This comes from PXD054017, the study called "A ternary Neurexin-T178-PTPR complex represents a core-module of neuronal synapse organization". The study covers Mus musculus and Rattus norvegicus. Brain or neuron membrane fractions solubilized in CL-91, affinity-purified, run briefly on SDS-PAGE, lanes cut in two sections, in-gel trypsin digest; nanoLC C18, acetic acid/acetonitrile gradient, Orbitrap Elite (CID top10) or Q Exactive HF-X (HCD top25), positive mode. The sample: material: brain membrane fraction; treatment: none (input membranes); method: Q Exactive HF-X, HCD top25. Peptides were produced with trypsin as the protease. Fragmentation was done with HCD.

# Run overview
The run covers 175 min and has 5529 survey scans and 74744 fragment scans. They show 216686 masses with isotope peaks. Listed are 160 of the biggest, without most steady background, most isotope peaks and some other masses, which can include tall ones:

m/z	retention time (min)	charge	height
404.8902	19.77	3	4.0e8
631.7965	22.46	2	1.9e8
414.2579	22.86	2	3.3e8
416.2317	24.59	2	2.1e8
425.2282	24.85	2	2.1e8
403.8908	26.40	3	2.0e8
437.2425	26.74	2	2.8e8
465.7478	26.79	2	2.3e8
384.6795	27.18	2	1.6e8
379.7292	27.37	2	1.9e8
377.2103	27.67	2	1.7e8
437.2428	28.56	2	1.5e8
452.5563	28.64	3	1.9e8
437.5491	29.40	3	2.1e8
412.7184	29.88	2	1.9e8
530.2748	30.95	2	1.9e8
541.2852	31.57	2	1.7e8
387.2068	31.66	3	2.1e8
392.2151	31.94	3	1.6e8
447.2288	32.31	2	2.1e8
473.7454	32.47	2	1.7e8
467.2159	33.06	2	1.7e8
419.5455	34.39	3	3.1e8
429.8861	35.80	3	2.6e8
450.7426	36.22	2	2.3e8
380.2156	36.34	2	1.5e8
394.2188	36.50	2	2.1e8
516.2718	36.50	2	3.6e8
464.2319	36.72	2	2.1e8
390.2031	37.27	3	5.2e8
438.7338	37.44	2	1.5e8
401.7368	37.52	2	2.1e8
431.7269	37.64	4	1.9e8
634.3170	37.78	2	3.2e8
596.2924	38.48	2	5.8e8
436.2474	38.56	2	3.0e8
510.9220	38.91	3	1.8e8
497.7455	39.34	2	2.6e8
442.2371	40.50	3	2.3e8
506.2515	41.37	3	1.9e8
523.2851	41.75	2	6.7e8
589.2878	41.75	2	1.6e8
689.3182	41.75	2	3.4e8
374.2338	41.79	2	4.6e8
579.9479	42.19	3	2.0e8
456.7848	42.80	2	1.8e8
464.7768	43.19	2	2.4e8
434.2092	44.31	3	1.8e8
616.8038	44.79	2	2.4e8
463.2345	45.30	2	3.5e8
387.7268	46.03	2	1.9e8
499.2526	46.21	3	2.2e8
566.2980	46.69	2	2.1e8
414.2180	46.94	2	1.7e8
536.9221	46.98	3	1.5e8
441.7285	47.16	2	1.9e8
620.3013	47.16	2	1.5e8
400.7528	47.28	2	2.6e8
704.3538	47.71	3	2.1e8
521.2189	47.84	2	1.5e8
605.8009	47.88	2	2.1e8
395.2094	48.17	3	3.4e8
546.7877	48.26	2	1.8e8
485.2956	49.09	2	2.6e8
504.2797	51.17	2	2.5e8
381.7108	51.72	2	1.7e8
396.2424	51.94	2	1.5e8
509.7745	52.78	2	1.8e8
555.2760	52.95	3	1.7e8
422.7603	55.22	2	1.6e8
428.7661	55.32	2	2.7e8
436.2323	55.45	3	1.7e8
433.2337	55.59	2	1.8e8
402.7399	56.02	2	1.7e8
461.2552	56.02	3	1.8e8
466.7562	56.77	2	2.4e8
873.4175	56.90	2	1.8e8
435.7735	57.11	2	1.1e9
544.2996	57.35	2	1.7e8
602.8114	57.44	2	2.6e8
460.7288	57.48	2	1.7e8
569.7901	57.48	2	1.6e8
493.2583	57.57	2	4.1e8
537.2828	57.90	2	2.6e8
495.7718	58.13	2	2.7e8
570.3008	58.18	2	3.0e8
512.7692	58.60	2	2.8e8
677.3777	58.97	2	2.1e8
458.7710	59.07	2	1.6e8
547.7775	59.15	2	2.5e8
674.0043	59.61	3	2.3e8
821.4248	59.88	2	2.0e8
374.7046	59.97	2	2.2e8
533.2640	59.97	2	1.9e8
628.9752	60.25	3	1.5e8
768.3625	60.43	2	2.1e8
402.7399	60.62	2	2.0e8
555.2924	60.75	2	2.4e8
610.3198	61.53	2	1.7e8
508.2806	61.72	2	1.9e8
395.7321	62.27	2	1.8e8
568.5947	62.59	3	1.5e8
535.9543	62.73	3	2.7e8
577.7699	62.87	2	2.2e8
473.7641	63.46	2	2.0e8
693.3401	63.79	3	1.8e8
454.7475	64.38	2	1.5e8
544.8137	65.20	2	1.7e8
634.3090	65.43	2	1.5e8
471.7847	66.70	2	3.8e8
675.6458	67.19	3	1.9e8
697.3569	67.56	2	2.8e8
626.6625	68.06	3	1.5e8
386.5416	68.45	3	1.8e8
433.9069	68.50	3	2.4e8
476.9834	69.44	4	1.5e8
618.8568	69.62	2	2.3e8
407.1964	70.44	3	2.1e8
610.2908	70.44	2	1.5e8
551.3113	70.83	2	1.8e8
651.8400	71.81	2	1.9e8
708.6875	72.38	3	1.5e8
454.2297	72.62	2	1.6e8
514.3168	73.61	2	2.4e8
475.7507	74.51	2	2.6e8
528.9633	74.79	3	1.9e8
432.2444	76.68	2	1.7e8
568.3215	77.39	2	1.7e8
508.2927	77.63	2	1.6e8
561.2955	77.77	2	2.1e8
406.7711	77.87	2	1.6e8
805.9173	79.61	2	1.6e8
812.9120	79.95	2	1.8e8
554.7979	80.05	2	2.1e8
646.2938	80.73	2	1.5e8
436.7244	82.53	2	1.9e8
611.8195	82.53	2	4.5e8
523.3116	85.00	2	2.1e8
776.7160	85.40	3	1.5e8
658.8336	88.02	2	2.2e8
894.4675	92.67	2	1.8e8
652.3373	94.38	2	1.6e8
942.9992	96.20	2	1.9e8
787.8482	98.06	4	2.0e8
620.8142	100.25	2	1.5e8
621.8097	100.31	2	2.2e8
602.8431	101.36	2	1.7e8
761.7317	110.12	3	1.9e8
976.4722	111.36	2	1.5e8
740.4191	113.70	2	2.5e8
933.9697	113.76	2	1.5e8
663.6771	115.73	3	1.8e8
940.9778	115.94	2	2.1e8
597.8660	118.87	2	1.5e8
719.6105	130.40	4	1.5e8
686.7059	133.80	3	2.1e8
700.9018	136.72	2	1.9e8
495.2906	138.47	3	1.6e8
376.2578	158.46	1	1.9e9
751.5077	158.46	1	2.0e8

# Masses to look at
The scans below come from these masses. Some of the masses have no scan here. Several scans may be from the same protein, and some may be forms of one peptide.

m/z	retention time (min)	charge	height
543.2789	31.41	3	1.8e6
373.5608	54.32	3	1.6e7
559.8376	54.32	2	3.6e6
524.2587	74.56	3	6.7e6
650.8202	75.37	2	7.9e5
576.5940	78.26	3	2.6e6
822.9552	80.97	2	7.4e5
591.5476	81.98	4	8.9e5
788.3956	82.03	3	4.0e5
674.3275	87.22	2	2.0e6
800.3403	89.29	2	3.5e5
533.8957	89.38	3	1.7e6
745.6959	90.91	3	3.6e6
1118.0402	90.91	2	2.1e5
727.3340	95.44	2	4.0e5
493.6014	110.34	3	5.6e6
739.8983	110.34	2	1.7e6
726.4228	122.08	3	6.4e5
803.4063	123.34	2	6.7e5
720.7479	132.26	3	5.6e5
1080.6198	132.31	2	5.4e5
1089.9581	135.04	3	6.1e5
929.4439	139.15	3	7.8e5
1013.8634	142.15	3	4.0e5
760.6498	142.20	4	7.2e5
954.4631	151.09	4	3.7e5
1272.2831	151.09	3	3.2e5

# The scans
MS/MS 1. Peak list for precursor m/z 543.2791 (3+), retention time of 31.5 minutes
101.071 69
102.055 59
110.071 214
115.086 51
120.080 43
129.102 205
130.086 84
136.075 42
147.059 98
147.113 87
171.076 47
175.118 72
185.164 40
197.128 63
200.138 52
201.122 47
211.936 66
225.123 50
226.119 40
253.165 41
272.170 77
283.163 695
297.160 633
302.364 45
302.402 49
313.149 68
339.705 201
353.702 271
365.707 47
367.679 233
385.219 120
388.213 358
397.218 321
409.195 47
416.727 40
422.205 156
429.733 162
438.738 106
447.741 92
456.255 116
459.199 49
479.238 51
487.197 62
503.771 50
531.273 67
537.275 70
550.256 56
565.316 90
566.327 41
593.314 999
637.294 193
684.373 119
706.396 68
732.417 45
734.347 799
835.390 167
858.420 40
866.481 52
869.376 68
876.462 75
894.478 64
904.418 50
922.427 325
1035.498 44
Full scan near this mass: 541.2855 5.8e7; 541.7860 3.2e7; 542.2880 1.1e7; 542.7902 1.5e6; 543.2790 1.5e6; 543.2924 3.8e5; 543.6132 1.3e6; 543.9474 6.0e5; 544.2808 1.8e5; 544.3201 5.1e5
ID: LRDAHLSTPSQC[Propionamide]TK
ID confidence: favoured, 75%
Fragment ions: {"y1 +K": 147.113, "y3 +C[Propionamide]T": 422.205, "y5 +SQ": 637.294, "y6 +P": 734.347, "y6^2": 367.679, "y7 +T": 835.390, "y8 +S": 922.427, "b3 +LRD": 385.219, "b4 +A": 456.255, "b5 +H": 593.314, "b5^2": 297.160, "b6 +L": 706.396, "b6^2": 353.702, "b7^2 +S": 397.218, "b8 +T": 894.478, "b8^2": 447.741, "y1-H2O": 129.102, "y1-NH3": 130.086, "y7-H2O^2": 409.195, "y8-H2O": 904.418, "b2-NH3": 253.165, "b7-H2O^2": 388.213, "b8-H2O": 876.462, "b8-H2O^2": 438.738, "b10-NH3^2": 531.273, "a5": 565.316, "a8": 866.481, "precursor-H2O^3": 537.275, "internal LS": 201.122, "internal PSQ": 313.149, "internal PSQC[Propionamide]": 487.197, "immonium Q": 101.071, "immonium H": 110.071, "a5 13C": 566.327}

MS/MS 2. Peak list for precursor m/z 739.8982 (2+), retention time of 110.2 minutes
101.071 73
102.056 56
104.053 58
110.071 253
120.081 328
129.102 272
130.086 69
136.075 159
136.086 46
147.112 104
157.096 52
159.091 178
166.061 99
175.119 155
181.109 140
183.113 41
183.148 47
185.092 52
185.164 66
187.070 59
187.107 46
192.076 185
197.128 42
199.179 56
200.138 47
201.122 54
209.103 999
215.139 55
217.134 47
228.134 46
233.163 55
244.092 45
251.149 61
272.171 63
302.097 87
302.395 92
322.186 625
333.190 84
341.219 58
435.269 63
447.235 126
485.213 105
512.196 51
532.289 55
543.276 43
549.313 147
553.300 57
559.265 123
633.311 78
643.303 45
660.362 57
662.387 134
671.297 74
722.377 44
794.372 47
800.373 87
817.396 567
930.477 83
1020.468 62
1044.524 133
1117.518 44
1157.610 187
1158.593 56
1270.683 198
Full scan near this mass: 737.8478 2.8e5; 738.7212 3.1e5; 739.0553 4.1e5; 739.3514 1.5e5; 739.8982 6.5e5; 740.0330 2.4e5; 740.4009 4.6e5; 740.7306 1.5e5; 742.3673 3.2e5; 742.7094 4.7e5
ID: AHLLNIPSWNWK
ID confidence: secure, 99%
Fragment ions: {"y1 +K": 147.112, "y2 +W": 333.190, "y3 +N": 447.235, "y4 +W": 633.311, "y6 +PS": 817.396, "y7 +I": 930.477, "y8 +N": 1044.524, "y9 +L": 1157.610, "y10 +L": 1270.683, "b2 +AH": 209.103, "b3 +L": 322.186, "b4 +L": 435.269, "b5 +N": 549.313, "b6 +I": 662.387, "y1-H2O": 129.102, "y1-NH3": 130.086, "y6-NH3": 800.373, "b5-NH3": 532.289, "a2": 181.109, "internal PS-CO": 157.096, "internal PS": 185.092, "internal LN-CO": 200.138, "internal LN": 228.134, "internal HL": 251.149, "internal LLN": 341.219, "internal PSWN": 485.213, "internal PSWNW": 671.297, "immonium H": 110.071, "immonium W": 159.091}

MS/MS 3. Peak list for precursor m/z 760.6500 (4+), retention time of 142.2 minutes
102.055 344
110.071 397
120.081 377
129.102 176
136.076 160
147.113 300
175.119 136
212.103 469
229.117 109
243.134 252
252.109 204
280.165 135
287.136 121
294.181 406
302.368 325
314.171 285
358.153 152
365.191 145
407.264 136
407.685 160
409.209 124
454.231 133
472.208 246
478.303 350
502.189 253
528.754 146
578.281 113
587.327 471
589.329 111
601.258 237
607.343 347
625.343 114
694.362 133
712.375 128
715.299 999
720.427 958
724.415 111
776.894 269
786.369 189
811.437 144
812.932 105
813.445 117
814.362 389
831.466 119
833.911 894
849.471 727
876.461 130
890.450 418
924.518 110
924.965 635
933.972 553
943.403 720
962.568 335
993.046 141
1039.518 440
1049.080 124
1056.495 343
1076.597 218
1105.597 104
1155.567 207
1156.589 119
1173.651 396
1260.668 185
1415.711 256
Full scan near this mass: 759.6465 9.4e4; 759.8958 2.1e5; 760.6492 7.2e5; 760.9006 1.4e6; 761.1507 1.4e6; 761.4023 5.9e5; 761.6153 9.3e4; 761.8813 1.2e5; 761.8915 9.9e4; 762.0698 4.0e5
ID: DRDDVNVEIVFLHNISPNLELEALFK
ID confidence: secure, 99%
Fragment ions: {"y1 +K": 147.113, "y2 +F": 294.181, "y3 +L": 407.264, "y4 +A": 478.303, "y5 +E": 607.343, "y6 +L": 720.427, "y7 +E": 849.471, "y8 +L": 962.568, "y9 +N": 1076.597, "y10 +P": 1173.651, "y10^2": 587.327, "y11 +S": 1260.668, "y14^2 +HNI": 812.932, "y18^2": 1049.080, "b4": 502.189, "b5 +V": 601.258, "b6 +N": 715.299, "b6^2": 358.153, "b7 +V": 814.362, "b7^2": 407.685, "b8 +E": 943.403, "b8^2": 472.208, "b9 +I": 1056.495, "b9^2": 528.754, "b10 +V": 1155.567, "b10^2": 578.281, "b12 +FL": 1415.711, "b13^2 +H": 776.894, "b14^2 +N": 833.911, "b15^2 +I": 890.450, "b16^2 +S": 933.972, "b18^2 +PN": 1039.518, "y1-H2O": 129.102, "y5-H2O": 589.329, "y7-H2O": 831.466, "b16-H2O^2": 924.965, "a7": 786.369, "internal PN": 212.103, "internal VE": 229.117, "internal EI": 243.134, "internal HN": 252.109, "internal LEA": 314.171, "internal LHN": 365.191, "internal PNLE": 454.231, "immonium E": 102.055, "immonium H": 110.071, "immonium F": 120.081, "y14^2 13C": 813.445, "b10 13C": 1156.589}

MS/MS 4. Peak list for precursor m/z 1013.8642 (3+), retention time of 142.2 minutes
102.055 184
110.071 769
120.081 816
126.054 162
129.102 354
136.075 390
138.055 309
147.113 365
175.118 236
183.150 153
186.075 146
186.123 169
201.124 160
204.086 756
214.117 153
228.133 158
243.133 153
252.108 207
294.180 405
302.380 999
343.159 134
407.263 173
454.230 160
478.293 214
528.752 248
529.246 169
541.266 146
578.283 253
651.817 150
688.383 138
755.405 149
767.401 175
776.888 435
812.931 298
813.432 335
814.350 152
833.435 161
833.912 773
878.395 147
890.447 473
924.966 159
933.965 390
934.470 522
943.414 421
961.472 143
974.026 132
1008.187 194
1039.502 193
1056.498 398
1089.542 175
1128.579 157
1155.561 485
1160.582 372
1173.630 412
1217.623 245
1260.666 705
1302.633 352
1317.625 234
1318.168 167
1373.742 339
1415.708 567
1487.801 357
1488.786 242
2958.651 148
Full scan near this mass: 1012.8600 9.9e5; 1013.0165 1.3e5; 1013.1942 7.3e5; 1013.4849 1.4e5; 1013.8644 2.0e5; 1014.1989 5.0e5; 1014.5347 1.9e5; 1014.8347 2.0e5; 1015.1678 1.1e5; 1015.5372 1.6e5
The same neutral mass as scan 3, in a different charge state and at about the same time. Shared peaks include scan 3's b18^2, y1, y2, y3, y4, y10, y11 and y14^2.
ID: DRDDVNVEIVFLHNISPNLELEALFK
ID confidence: secure, 99%
Fragment ions: {"y1 +K": 147.113, "y2 +F": 294.180, "y3 +L": 407.263, "y4 +A": 478.293, "y10": 1173.630, "y11 +S": 1260.666, "y12 +I": 1373.742, "y13 +N": 1487.801, "y14^2 +H": 812.931, "b7": 814.350, "b8 +E": 943.414, "b9 +I": 1056.498, "b9^2": 528.752, "b10 +V": 1155.561, "b10^2": 578.283, "b11 +F": 1302.633, "b11^2": 651.817, "b12 +L": 1415.708, "b13^2 +H": 776.888, "b14^2 +N": 833.912, "b15^2 +I": 890.447, "b16^2 +S": 933.965, "b18^2 +PN": 1039.502, "b20^2 +LE": 1160.582, "y1-H2O": 129.102, "y16-NH3^2": 934.470, "y23-H2O^2": 1318.168, "b16-H2O^2": 924.966, "precursor-NH3^3": 1008.187, "internal VN-CO": 186.123, "internal IS": 201.124, "internal VN": 214.117, "internal NI": 228.133, "internal EI": 243.133, "internal HN": 252.108, "internal NVE": 343.159, "internal PNLE": 454.230, "immonium E": 102.055, "immonium H": 110.071, "immonium F": 120.081, "b9^2 13C": 529.246, "y14^2 13C": 813.432, "y13 13C": 1488.786}

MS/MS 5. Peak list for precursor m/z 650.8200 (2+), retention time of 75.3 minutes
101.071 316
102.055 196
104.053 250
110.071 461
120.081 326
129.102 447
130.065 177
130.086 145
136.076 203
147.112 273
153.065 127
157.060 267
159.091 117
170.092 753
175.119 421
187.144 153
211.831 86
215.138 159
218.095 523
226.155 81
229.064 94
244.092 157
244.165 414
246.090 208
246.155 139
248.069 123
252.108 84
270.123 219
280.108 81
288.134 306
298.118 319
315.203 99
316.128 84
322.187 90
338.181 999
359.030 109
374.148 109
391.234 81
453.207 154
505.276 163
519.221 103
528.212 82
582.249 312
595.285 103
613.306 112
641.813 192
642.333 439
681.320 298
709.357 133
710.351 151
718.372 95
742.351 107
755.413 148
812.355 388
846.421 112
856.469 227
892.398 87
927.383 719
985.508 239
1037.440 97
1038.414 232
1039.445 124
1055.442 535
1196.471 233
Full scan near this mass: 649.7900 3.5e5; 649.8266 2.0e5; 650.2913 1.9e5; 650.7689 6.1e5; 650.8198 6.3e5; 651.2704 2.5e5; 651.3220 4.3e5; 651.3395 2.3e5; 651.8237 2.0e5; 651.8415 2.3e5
ID: EWETLHNFPK
ID confidence: secure, 99%
Fragment ions: {"y1 +K": 147.112, "y2 +P": 244.165, "y3 +F": 391.234, "y4 +N": 505.276, "y5 +H": 642.333, "y6 +L": 755.413, "y7 +T": 856.469, "y8 +E": 985.508, "b2 +EW": 316.128, "y1-H2O": 129.102, "y1-NH3": 130.086, "y2-H2O": 226.155, "b2-H2O": 298.118, "b4-H2O": 528.212, "b7-H2O": 892.398, "a1": 102.055, "a2": 288.134, "precursor-H2O^2": 641.813, "immonium H": 110.071, "immonium F": 120.081, "immonium W": 159.091}
Looks chimeric with: NMQDMVEDYR, 2+, precursor 650.77. Ions: y1 175.119, b2 246.090, y2 338.181, b3 374.148, y3 453.207, y4 582.249, y5 681.320, y6 812.355, y7 927.383, y8 1055.442

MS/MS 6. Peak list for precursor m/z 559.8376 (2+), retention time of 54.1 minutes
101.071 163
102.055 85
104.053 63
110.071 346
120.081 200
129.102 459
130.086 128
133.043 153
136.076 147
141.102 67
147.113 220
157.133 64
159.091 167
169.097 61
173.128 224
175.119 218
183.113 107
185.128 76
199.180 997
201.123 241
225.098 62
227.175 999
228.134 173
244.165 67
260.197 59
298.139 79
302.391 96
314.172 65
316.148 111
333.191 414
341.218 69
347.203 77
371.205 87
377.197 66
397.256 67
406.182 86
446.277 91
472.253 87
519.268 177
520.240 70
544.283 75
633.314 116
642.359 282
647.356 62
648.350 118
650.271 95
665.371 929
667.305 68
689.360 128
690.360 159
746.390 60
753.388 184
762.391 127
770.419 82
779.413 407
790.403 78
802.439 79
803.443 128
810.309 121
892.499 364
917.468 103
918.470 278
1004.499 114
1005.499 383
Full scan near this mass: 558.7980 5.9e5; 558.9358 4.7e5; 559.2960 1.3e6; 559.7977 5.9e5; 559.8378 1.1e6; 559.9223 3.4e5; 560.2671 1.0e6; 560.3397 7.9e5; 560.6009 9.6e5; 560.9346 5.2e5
ID: ILINPGNHLK
ID confidence: secure, 99%
Fragment ions: {"y1 +K": 147.113, "y2 +L": 260.197, "y3 +H": 397.256, "y6 +PGN": 665.371, "y6^2": 333.191, "y7 +N": 779.413, "y8 +I": 892.499, "b2 +IL": 227.175, "y1-H2O": 129.102, "y1-NH3": 130.086, "y6-NH3": 648.350, "y7-NH3": 762.391, "a2": 199.180, "internal IN": 228.134, "internal LIN": 341.218, "internal PGNH": 406.182, "internal PGNHL": 519.268, "immonium H": 110.071}
Looks chimeric with: ISDLENVATR, 2+, precursor 559.30. Ions: y1 175.119, b2 201.123, b3 316.148, y3 347.203, y4 446.277, y6 689.360, y7 802.439, y8 917.468, y9 1004.499

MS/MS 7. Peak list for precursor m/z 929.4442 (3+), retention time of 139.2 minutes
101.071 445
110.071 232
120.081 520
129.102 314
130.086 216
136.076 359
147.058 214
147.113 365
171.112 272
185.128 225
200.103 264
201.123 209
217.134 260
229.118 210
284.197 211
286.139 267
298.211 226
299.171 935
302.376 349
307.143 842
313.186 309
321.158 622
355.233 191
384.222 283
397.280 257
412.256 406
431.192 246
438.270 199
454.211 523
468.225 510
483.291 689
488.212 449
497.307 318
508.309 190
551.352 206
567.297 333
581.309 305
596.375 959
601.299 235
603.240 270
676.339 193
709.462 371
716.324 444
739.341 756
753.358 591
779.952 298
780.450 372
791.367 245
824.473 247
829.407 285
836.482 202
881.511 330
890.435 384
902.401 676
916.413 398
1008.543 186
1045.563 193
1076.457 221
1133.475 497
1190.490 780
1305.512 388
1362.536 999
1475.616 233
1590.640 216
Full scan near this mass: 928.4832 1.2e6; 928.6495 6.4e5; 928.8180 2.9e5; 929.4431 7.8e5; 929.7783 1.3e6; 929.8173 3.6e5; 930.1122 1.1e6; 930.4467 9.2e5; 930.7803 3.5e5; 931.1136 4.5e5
ID: VAQLALLDGPFADLGDGGC[Propionamide]YGDLFC[Carbamidomethyl]K
ID confidence: probable, 90%
Fragment ions: {"y1 +K": 147.113, "y2 +C[Carbamidomethyl]": 307.143, "y3 +F": 454.211, "y4 +L": 567.297, "y6 +GD": 739.341, "y7 +Y": 902.401, "y8 +C[Propionamide]": 1076.457, "y9 +G": 1133.475, "y10 +G": 1190.490, "y11 +D": 1305.512, "y12 +G": 1362.536, "y13 +L": 1475.616, "y14 +D": 1590.640, "b2 +VA": 171.112, "b3 +Q": 299.171, "b4 +L": 412.256, "b5 +A": 483.291, "b6 +L": 596.375, "b7 +L": 709.462, "b8 +D": 824.473, "b9 +G": 881.511, "y1-H2O": 129.102, "y1-NH3": 130.086, "internal LA": 185.128, "internal AQ": 200.103, "internal LD-CO": 201.123, "internal LD": 229.118, "internal LDG": 286.139, "internal LAL": 298.211, "internal AQL": 313.186, "internal AQLA": 384.222, "internal PFAD": 431.192, "internal PFADLG": 601.299, "immonium Q": 101.071, "immonium F": 120.081, "immonium Y": 136.076}

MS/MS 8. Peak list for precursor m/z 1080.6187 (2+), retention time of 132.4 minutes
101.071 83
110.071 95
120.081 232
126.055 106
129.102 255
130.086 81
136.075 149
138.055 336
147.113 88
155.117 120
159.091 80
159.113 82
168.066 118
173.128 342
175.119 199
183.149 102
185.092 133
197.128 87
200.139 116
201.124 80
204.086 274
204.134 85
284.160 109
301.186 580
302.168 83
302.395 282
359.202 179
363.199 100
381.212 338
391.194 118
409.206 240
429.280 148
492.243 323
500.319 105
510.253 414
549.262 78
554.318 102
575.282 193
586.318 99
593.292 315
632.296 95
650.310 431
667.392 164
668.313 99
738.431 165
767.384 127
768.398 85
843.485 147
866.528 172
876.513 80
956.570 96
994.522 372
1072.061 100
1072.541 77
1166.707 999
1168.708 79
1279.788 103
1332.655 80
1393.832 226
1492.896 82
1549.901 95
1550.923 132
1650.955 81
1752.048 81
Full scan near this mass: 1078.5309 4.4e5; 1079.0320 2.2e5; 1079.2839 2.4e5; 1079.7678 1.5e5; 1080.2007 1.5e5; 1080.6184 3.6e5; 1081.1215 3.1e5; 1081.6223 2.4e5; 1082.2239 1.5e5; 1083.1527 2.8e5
ID: [Gln->pyro-Glu]-QPSITTGVNIPIITELAKPGK
ID confidence: secure, 99%
Fragment ions: {"y1 +K": 147.113, "y2 +G": 204.134, "y3 +P": 301.186, "y4 +K": 429.280, "y5 +A": 500.319, "y8 +TEL": 843.485, "y9 +I": 956.570, "y11 +PI": 1166.707, "y12 +I": 1279.788, "y13 +N": 1393.832, "y14 +V": 1492.896, "y15 +G": 1549.901, "y16 +T": 1650.955, "y17^2 +T": 876.513, "b4": 409.206, "b5 +T": 510.253, "b7 +TG": 668.313, "b8 +V": 767.384, "b10 +NI": 994.522, "y1-H2O": 129.102, "y1-NH3": 130.086, "y3-NH3": 284.160, "y14-NH3^2": 738.431, "b4-H2O": 391.194, "b5-H2O": 492.243, "b6-H2O": 593.292, "b7-H2O": 650.310, "a4": 381.212, "internal SI-CO": 173.128, "internal PS": 185.092, "internal AK": 200.139, "internal SI": 201.124, "internal SIT": 302.168, "internal PIITE": 554.318, "internal PIITEL": 667.392, "immonium Q": 101.071, "b8 13C": 768.398, "y15 13C": 1550.923}

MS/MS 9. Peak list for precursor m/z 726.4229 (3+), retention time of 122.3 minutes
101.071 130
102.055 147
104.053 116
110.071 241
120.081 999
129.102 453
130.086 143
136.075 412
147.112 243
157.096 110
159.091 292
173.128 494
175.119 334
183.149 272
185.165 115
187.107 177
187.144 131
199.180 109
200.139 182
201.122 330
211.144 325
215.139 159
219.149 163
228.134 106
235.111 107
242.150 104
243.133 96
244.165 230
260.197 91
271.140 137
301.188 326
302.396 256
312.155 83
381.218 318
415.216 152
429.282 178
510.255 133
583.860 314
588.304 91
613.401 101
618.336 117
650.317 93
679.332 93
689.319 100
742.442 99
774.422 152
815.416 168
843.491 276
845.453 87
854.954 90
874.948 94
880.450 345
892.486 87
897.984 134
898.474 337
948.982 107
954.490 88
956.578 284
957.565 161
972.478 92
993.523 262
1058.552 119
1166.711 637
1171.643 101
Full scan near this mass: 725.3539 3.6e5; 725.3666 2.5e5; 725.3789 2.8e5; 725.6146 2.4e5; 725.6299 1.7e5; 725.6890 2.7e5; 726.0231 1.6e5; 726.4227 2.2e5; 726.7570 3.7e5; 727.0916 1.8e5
Compared with scan 8, the neutral mass is about 17.02 Da heavier. Shared peaks include that scan's y1, y3, y4, y8, y9 and y11.
ID: QPSITTGVNIPIITELAKPGK
ID confidence: probable, 90%
Fragment ions: {"y1 +K": 147.112, "y3 +PG": 301.188, "y4 +K": 429.282, "y6 +LA": 613.401, "y7 +E": 742.442, "y8 +T": 843.491, "y9 +I": 956.578, "y11 +PI": 1166.711, "y11^2": 583.860, "y1-H2O": 129.102, "y1-NH3": 130.086, "y2-NH3": 187.107, "y5-NH3^2": 242.150, "b5-NH3": 510.255, "b9-H2O": 880.450, "b10-H2O": 993.523, "a1": 101.071, "internal GVN": 271.140, "internal TELA": 415.216, "immonium E": 102.055}

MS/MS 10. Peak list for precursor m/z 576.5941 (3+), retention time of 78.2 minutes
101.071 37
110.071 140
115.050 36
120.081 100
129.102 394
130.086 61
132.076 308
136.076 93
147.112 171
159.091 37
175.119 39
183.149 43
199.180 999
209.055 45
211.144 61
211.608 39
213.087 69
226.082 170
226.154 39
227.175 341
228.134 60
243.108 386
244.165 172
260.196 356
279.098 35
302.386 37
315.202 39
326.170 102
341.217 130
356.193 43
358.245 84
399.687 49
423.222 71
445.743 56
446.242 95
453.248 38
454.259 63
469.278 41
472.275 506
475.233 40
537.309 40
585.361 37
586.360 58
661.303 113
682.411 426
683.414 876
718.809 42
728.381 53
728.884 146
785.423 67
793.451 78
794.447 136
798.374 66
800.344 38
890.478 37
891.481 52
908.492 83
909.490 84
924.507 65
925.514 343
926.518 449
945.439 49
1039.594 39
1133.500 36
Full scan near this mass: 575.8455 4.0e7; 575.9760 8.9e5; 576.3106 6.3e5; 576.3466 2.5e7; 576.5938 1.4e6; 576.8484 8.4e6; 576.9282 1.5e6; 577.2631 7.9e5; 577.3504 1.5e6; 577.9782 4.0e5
ID: KYDSTGMFHWC[Carbamidomethyl]APK
ID confidence: probable, 90%
Fragment ions: {"y1 +K": 147.112, "y2 +P": 244.165, "y3 +A": 315.202, "y4 +C[Carbamidomethyl]": 475.233, "y6 +HW": 798.374, "y6^2": 399.687, "y7 +F": 945.439, "y9 +GM": 1133.500, "y12^2 +DST": 718.809, "y13^2 +Y": 800.344, "y1-H2O": 129.102, "y1-NH3": 130.086, "y2-H2O": 226.154, "immonium H": 110.071, "immonium F": 120.081, "immonium Y": 136.076, "immonium W": 159.091}

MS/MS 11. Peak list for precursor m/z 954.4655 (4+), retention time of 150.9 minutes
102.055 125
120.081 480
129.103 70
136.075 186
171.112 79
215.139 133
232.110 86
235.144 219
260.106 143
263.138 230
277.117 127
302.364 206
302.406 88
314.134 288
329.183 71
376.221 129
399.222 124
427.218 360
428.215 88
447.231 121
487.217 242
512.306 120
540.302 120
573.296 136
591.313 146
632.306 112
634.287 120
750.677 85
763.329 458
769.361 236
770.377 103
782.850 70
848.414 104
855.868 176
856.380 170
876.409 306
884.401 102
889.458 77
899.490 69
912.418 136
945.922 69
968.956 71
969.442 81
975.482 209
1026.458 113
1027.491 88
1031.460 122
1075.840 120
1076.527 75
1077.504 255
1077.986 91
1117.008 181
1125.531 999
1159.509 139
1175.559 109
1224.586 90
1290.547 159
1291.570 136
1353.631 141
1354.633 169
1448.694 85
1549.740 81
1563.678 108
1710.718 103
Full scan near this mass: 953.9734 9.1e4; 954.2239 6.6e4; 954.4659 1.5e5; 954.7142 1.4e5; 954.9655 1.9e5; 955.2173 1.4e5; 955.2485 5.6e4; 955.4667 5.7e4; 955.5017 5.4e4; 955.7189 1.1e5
ID: YVITNPPYEFELVPTDLIFC[Carbamidomethyl]LMQFDHNAGQSR
ID confidence: secure, 99%
Fragment ions: {"y4": 447.231, "y6 +NA": 632.306, "y7 +H": 769.361, "y8 +D": 884.401, "y9 +F": 1031.460, "y10 +Q": 1159.509, "y11 +M": 1290.547, "y13 +C[Carbamidomethyl]L": 1563.678, "y14 +F": 1710.718, "y14^2": 855.868, "y15^2 +I": 912.418, "y16^2 +L": 968.956, "y17^2 +D": 1026.458, "y19^2 +PT": 1125.531, "y19^3": 750.677, "b2 +YV": 263.138, "b3 +I": 376.221, "b5 +TN": 591.313, "b9": 1077.504, "b10 +F": 1224.586, "b11 +E": 1353.631, "y19-NH3^2": 1117.008, "b5-H2O": 573.296, "b12-H2O": 1448.694, "a2": 235.144, "internal IT": 215.139, "internal MQ-CO": 232.110, "internal MQ": 260.106, "internal EF": 277.117, "internal PTD": 314.134, "internal ITN": 329.183, "internal PTDL": 427.218, "internal PPYE": 487.217, "internal PTDLI": 540.302, "internal PPYEF": 634.287, "internal PPYEFE": 763.329, "immonium E": 102.055, "immonium F": 120.081, "immonium Y": 136.075, "internal PTDL 13C": 428.215, "y7 13C": 770.377, "y14^2 13C": 856.380, "y16^2 13C": 969.442, "y11 13C": 1291.570, "b11 13C": 1354.633}

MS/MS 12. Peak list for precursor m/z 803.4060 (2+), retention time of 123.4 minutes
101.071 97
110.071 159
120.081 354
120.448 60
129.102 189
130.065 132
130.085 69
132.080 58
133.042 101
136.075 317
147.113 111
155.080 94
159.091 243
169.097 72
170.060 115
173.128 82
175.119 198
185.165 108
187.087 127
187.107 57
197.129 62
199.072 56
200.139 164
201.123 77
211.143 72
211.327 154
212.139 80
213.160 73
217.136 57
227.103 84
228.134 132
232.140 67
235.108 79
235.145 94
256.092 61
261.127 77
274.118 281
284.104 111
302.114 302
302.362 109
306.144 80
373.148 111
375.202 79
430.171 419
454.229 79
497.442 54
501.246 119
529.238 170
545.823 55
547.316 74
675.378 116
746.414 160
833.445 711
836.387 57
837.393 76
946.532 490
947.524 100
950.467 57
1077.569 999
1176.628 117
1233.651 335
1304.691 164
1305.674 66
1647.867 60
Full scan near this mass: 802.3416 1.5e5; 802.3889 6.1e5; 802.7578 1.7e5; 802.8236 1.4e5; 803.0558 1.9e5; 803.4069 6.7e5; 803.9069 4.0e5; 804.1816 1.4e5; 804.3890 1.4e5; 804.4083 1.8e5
ID: DWAGVMISAQTLTGR
ID confidence: secure, 99%
Fragment ions: {"y1 +R": 175.119, "y2 +G": 232.140, "y5 +TLT": 547.316, "y6 +Q": 675.378, "y7 +A": 746.414, "y8 +S": 833.445, "y9 +I": 946.532, "y10 +M": 1077.569, "y11 +V": 1176.628, "y12 +G": 1233.651, "y13 +A": 1304.691, "b2 +DW": 302.114, "b3 +A": 373.148, "b4 +G": 430.171, "b5 +V": 529.238, "b2-H2O": 284.104, "a2": 274.118, "a5": 501.246, "internal IS-CO": 173.128, "internal IS": 201.123, "internal AGV": 228.134, "immonium Q": 101.071, "immonium W": 159.091, "y9 13C": 947.524, "y13 13C": 1305.674}

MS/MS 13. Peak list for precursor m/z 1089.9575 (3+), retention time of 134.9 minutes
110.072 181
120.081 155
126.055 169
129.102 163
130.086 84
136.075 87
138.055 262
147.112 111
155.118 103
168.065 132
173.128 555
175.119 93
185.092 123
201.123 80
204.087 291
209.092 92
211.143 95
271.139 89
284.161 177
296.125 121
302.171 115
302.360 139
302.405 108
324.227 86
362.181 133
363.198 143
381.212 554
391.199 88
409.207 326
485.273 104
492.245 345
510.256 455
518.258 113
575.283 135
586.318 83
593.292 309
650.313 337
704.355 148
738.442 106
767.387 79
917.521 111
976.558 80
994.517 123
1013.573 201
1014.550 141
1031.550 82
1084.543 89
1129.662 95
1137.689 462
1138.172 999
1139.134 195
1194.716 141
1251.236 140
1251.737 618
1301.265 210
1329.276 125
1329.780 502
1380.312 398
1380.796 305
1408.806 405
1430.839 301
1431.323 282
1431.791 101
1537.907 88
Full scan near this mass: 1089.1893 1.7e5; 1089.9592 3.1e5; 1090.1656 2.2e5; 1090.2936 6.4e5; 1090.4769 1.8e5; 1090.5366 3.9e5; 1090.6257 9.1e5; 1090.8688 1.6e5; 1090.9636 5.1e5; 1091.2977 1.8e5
Relative to scan 8, the neutral mass is about 1107.63 Da heavier. Shared peaks include that scan's b4, b5, b8, b10 and y1. Moved by the same mass: scan 8's y3 to 1408.806 (y13 here).
ID: [Gln->pyro-Glu]-QPSITTGVNIPIITELAKPGKLPLVSVNQEK
ID confidence: probable, 90%
Fragment ions: {"y1 +K": 147.112, "y4 +NQE": 518.258, "y6 +SV": 704.355, "y9 +PLV": 1013.573, "y13": 1408.806, "y21^2": 1137.689, "y23^2 +NI": 1251.236, "y25^2 +GV": 1329.276, "b2 +[Gln->pyro-Glu]-QP": 209.092, "b3 +S": 296.125, "b4 +I": 409.207, "b5 +T": 510.256, "b8 +TGV": 767.387, "b10 +NI": 994.517, "y1-H2O": 129.102, "y1-NH3": 130.086, "b4-H2O": 391.199, "b5-H2O": 492.245, "b6-H2O": 593.292, "b7-H2O": 650.313, "a4": 381.212, "internal GVN": 271.139, "internal SIT-H2O": 284.161, "internal SIT": 302.171, "internal IPI": 324.227, "y21^2 13C": 1138.172}

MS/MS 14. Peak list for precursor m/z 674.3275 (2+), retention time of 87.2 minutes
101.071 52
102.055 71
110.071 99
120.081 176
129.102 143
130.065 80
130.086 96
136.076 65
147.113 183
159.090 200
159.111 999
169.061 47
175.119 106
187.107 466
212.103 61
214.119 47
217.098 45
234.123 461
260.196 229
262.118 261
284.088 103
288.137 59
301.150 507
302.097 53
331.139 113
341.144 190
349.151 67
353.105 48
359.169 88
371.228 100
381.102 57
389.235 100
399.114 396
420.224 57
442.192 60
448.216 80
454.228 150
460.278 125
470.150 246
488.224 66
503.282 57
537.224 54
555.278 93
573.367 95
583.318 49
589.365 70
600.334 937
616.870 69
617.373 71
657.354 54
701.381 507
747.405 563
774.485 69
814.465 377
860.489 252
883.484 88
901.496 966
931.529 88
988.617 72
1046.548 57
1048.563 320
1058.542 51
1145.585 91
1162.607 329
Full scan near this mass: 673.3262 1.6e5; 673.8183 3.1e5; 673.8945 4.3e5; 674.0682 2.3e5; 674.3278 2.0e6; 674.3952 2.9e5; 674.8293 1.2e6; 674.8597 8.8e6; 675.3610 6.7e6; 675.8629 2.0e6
ID: EGDDAIC[Propionamide]LAELK
ID confidence: probable, 90%
Fragment ions: {"y1 +K": 147.113, "y2 +L": 260.196, "y3 +E": 389.235, "y4 +A": 460.278, "y5 +L": 573.367, "y6 +C[Propionamide]": 747.405, "y7 +I": 860.489, "y8 +A": 931.529, "y9 +D": 1046.548, "b3 +EGD": 302.097, "y1-H2O": 129.102, "y1-NH3": 130.086, "y3-H2O": 371.228, "b2-H2O": 169.061, "b3-H2O": 284.088, "b4-H2O": 399.114, "b5-H2O": 470.150, "a1": 102.055, "internal AIC[Propionamide]": 359.169}

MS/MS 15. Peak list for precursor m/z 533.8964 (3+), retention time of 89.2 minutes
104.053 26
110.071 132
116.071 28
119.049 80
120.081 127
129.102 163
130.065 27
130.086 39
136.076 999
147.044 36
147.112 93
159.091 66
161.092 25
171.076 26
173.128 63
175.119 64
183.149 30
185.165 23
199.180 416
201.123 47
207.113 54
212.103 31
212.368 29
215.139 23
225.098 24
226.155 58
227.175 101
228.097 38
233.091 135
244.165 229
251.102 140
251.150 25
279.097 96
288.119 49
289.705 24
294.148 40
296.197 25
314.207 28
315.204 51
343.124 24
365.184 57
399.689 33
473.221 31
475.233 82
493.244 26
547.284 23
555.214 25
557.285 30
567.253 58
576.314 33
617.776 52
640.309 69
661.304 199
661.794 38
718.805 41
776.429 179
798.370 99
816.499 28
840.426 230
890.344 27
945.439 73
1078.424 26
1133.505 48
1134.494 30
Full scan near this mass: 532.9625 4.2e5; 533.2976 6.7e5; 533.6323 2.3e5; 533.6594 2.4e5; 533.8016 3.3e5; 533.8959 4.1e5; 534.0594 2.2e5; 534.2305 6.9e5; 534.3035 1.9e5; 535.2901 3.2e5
Compared with scan 10, the neutral mass is about 128.09 Da lighter. Shared peaks include that scan's y2, y3, y4, y6, y6^2, y7, y9 and y12^2.
ID: YDSTGMFHWC[Carbamidomethyl]APK
ID confidence: secure, 99%
Fragment ions: {"y1 +K": 147.112, "y2 +P": 244.165, "y3 +A": 315.204, "y4 +C[Carbamidomethyl]": 475.233, "y5 +W": 661.304, "y6 +H": 798.370, "y6^2": 399.689, "y7 +F": 945.439, "y7^2": 473.221, "y9 +GM": 1133.505, "y9^2": 567.253, "y10^2 +T": 617.776, "y12^2 +DS": 718.805, "b2 +YD": 279.097, "y1-H2O": 129.102, "y1-NH3": 130.086, "y2-H2O": 226.155, "a2": 251.102, "internal HWC[Carbamidomethyl]A": 555.214, "immonium M": 104.053, "immonium H": 110.071, "immonium F": 120.081, "immonium Y": 136.076, "immonium W": 159.091, "y9 13C": 1134.494}
Looks chimeric with: LISLFQAM[Oxidation]K, 2+, precursor 533.80. Ions: b2 227.175, y2 294.148, b3 314.207, y3 365.184, y4 493.244, y5 640.309, y7 840.426

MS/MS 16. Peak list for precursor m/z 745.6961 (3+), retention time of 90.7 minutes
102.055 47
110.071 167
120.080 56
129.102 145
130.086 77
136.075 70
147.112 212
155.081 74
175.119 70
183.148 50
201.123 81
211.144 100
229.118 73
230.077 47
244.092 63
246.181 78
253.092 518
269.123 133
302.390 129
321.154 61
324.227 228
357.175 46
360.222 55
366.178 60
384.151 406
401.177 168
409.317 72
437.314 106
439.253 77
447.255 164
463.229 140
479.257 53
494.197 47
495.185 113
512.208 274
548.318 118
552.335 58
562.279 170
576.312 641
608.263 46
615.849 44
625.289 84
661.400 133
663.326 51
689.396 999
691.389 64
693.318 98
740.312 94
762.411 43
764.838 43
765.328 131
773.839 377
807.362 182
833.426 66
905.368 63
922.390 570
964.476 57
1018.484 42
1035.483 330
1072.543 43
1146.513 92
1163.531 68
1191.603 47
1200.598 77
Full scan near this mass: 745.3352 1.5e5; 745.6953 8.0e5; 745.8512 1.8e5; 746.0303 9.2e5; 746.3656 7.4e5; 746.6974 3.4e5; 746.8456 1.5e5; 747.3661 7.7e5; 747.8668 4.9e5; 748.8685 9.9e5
ID: HDPLLIPGNDQIDNMDSNVK
ID confidence: secure, 99%
Fragment ions: {"y1 +K": 147.112, "y2 +V": 246.181, "y3 +N": 360.222, "y4 +S": 447.255, "y5 +D": 562.279, "y6 +M": 693.318, "y7 +N": 807.362, "y8 +D": 922.390, "y9 +I": 1035.483, "y10 +Q": 1163.531, "y14^2": 773.839, "b2 +HD": 253.092, "b4 +PL": 463.229, "b5 +L": 576.312, "b6 +I": 689.396, "b9^2 +PGN": 479.257, "b10 +D": 1072.543, "b11 +Q": 1200.598, "y1-H2O": 129.102, "y1-NH3": 130.086, "y8-NH3": 905.368, "y10-NH3": 1146.513, "y14-H2O^2": 764.838, "y14-NH3^2": 765.328, "a5": 548.318, "a6": 661.400, "internal PG": 155.081, "internal PL-CO": 183.148, "internal ID-CO": 201.123, "internal PL": 211.144, "internal ID": 229.118, "internal ND": 230.077, "internal DQ": 244.092, "internal PGN": 269.123, "internal PLL": 324.227, "internal DQI": 357.175, "internal PGND": 384.151, "internal PLLI": 437.314, "internal DPLL": 439.253, "internal PGNDQ": 512.208, "internal PGNDQI": 625.289, "immonium H": 110.071}

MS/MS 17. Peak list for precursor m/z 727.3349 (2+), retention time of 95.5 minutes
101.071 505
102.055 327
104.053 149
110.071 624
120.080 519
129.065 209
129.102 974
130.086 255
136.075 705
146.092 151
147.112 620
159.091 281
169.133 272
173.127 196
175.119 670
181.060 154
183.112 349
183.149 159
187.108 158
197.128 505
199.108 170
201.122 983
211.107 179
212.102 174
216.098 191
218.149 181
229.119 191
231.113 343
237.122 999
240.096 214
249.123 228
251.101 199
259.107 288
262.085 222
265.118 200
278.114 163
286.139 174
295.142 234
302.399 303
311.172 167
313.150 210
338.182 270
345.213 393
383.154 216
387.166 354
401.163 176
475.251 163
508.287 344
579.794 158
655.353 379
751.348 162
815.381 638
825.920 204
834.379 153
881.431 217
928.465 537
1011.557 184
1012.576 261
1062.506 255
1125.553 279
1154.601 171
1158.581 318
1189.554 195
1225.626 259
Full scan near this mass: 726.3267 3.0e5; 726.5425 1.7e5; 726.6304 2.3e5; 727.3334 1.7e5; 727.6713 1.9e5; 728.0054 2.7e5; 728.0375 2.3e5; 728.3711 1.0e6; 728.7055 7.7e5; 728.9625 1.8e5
ID: TYNM[Oxidation]LC[Carbamidomethyl]FGIYR
ID confidence: secure, 99%
Fragment ions: {"y1 +R": 175.119, "y2 +Y": 338.182, "y4 +GI": 508.287, "y5 +F": 655.353, "y6 +C[Carbamidomethyl]": 815.381, "y7 +L": 928.465, "y9 +NM[Oxidation]": 1189.554, "b2 +TY": 265.118, "y9-CH4SO": 1125.553, "a2": 237.122, "immonium M": 104.053, "immonium F": 120.080, "immonium Y": 136.075}

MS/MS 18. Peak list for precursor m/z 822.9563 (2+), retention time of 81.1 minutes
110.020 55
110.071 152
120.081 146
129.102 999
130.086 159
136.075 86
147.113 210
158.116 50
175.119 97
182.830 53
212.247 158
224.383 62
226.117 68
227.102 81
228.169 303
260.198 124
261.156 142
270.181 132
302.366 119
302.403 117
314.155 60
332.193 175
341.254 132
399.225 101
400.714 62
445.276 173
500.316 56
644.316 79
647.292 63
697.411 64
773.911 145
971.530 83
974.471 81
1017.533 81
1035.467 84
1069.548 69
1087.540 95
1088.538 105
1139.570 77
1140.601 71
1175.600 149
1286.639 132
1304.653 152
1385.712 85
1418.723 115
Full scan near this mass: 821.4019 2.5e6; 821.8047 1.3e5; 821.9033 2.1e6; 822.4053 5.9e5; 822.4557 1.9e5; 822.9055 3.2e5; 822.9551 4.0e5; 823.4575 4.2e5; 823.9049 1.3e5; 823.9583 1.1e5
ID: VKIESADAC[Carbamidomethyl]LILANK
ID confidence: secure, 99%
Fragment ions: {"y1 +K": 147.113, "y2 +N": 261.156, "y3 +A": 332.193, "y4 +L": 445.276, "y9": 1017.533, "y11 +SA": 1175.600, "y12 +E": 1304.653, "b2 +VK": 228.169, "b3 +I": 341.254, "b9": 974.471, "b10 +L": 1087.540, "y1-H2O": 129.102, "y1-NH3": 130.086, "y12-H2O": 1286.639, "y12-NH3^2": 644.316, "b10-H2O": 1069.548, "b10 13C": 1088.538}

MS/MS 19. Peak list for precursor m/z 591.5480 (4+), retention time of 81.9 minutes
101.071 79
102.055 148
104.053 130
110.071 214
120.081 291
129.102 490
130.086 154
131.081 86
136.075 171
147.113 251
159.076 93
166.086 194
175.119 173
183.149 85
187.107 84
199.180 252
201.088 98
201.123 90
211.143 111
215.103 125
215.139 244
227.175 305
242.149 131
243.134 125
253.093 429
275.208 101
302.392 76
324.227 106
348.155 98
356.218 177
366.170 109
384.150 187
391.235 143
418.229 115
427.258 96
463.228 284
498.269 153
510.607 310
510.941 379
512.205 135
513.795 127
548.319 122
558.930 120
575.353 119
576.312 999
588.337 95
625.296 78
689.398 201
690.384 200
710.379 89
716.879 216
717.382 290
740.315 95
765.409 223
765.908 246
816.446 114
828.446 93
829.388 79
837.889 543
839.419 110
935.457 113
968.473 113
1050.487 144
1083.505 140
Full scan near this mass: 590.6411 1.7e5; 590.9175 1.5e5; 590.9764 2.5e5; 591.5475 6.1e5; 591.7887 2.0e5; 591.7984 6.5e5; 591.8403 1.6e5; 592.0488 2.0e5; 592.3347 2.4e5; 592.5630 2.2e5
Relative to scan 16, the neutral mass is about 128.10 Da heavier. Recurring here: scan 16's b2, b4, b5, b6 and y1. Moved by the same mass, divided by the ion's charge: scan 16's y4 to 575.353 (y5 here), y5 to 690.384 (y6 here), y7 to 935.457 (y8 here), y8 to 1050.487 (y9 here), y14^2 to 837.889 (y15^2 here).
ID: HDPLLIPGNDQIDNMDSNVKK
ID confidence: secure, 99%
Fragment ions: {"y1 +K": 147.113, "y2 +K": 275.208, "y5 +SNV": 575.353, "y6 +D": 690.384, "y8 +NM": 935.457, "y9 +D": 1050.487, "y15^2": 837.889, "y15^3": 558.930, "b2 +HD": 253.093, "b4 +PL": 463.228, "b5 +L": 576.312, "b6 +I": 689.398, "y1-H2O": 129.102, "y1-NH3": 130.086, "a5": 548.319, "internal PLL": 324.227, "internal PGND": 384.150, "internal PGNDQ": 512.205, "internal PGNDQI": 625.296, "immonium Q": 101.071, "immonium M": 104.053, "immonium H": 110.071}
Looks chimeric with: VDEEFATPFK, 2+, precursor 591.79. Ions: b2 215.103, y3 391.235, y6 710.379, y7 839.419, y8 968.473, y9 1083.505

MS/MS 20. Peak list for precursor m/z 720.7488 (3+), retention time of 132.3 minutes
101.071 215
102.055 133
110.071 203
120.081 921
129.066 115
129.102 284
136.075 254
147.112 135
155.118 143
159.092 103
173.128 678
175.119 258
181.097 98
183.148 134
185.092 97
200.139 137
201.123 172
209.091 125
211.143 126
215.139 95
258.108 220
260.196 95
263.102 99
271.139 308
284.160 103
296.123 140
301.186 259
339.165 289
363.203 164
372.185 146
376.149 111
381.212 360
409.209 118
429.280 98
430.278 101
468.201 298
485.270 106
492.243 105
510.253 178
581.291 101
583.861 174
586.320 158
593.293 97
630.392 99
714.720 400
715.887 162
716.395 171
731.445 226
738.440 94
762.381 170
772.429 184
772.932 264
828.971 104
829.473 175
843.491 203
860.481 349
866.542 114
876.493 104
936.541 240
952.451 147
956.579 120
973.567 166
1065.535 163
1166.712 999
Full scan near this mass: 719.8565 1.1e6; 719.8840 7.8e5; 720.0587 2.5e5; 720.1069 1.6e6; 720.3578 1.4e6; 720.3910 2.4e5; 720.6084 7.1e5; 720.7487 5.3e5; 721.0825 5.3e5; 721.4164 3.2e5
The same neutral mass as scan 8, in a different charge state and at about the same time. The peaks in common include that scan's b4, b5, y1, y3, y4, y8, y9 and y11.
ID: [Gln->pyro-Glu]-QPSITTGVNIPIITELAKPGK
ID confidence: secure, 99%
Fragment ions: {"y1 +K": 147.112, "y3 +PG": 301.186, "y4 +K": 429.280, "y8": 843.491, "y9 +I": 956.579, "y11 +PI": 1166.712, "y11^2": 583.861, "b2 +[Gln->pyro-Glu]-QP": 209.091, "b3 +S": 296.123, "b4 +I": 409.209, "b5 +T": 510.253, "y1-H2O": 129.102, "y3-NH3": 284.160, "y14-NH3^2": 738.440, "b5-H2O": 492.243, "b6-H2O": 593.293, "a2": 181.097, "a4": 381.212, "internal GVN": 271.139, "internal TGVN": 372.185, "immonium Q": 101.071, "immonium E": 102.055}

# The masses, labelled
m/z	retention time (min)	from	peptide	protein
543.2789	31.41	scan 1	LRDAHLSTPSQC[Propionamide]TK (uncertain)	Kcnma1, if the peptide is right
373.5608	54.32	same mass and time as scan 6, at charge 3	ILINPGNHLK	Kcnma1
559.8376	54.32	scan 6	ILINPGNHLK	Kcnma1
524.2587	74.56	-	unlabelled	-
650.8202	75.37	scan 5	EWETLHNFPK	Kcnma1
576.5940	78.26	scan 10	KYDSTGMFHWC[Carbamidomethyl]APK	Kcnma1
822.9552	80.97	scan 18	VKIESADAC[Carbamidomethyl]LILANK	Kcnma1
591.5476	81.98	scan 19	HDPLLIPGNDQIDNMDSNVKK	Kcnma1
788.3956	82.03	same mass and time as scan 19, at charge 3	HDPLLIPGNDQIDNMDSNVKK	Kcnma1
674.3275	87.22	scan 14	EGDDAIC[Propionamide]LAELK	Kcnma1
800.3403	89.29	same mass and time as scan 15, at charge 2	YDSTGMFHWC[Carbamidomethyl]APK	Kcnma1
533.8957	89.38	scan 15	YDSTGMFHWC[Carbamidomethyl]APK	Kcnma1
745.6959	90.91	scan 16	HDPLLIPGNDQIDNMDSNVK	Kcnma1
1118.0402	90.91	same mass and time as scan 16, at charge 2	HDPLLIPGNDQIDNMDSNVK	Kcnma1
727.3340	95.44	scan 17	TYNM[Oxidation]LC[Carbamidomethyl]FGIYR	Kcnma1
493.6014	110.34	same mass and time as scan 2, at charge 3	AHLLNIPSWNWK	Kcnma1
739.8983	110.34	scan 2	AHLLNIPSWNWK	Kcnma1
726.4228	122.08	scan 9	QPSITTGVNIPIITELAKPGK	Kcnma1
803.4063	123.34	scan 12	DWAGVMISAQTLTGR	Kcnma1
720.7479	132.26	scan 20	[Gln->pyro-Glu]-QPSITTGVNIPIITELAKPGK	Kcnma1
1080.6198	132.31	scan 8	[Gln->pyro-Glu]-QPSITTGVNIPIITELAKPGK	Kcnma1
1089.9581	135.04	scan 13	[Gln->pyro-Glu]-QPSITTGVNIPIITELAKPGKLPLVSVNQEK	Kcnma1
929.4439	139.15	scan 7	VAQLALLDGPFADLGDGGC[Propionamide]YGDLFC[Carbamidomethyl]K	Kcnma1
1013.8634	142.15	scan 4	DRDDVNVEIVFLHNISPNLELEALFK	Kcnma1
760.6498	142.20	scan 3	DRDDVNVEIVFLHNISPNLELEALFK	Kcnma1
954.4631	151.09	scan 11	YVITNPPYEFELVPTDLIFC[Carbamidomethyl]LMQFDHNAGQSR	Kcnma1
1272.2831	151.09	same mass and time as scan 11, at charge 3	YVITNPPYEFELVPTDLIFC[Carbamidomethyl]LMQFDHNAGQSR	Kcnma1

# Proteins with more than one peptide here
- Scans 2, 3, 4, 5, 6, 7, 8, 9, 10, 11, 12, 13, 14, 15, 16, 17, 18, 19 and 20: 16 peptides of Calcium-activated potassium channel subunit alpha-1 (Kcnma1, Q08460). These scans cover residues 164-178, 432-457, 479-493, 532-555, 648-657, 734-767, 835-844, 936-966, 1073-1098, 1102-1112 and 1128-1159 of its 1209 residues. Scan 1 may belong here too.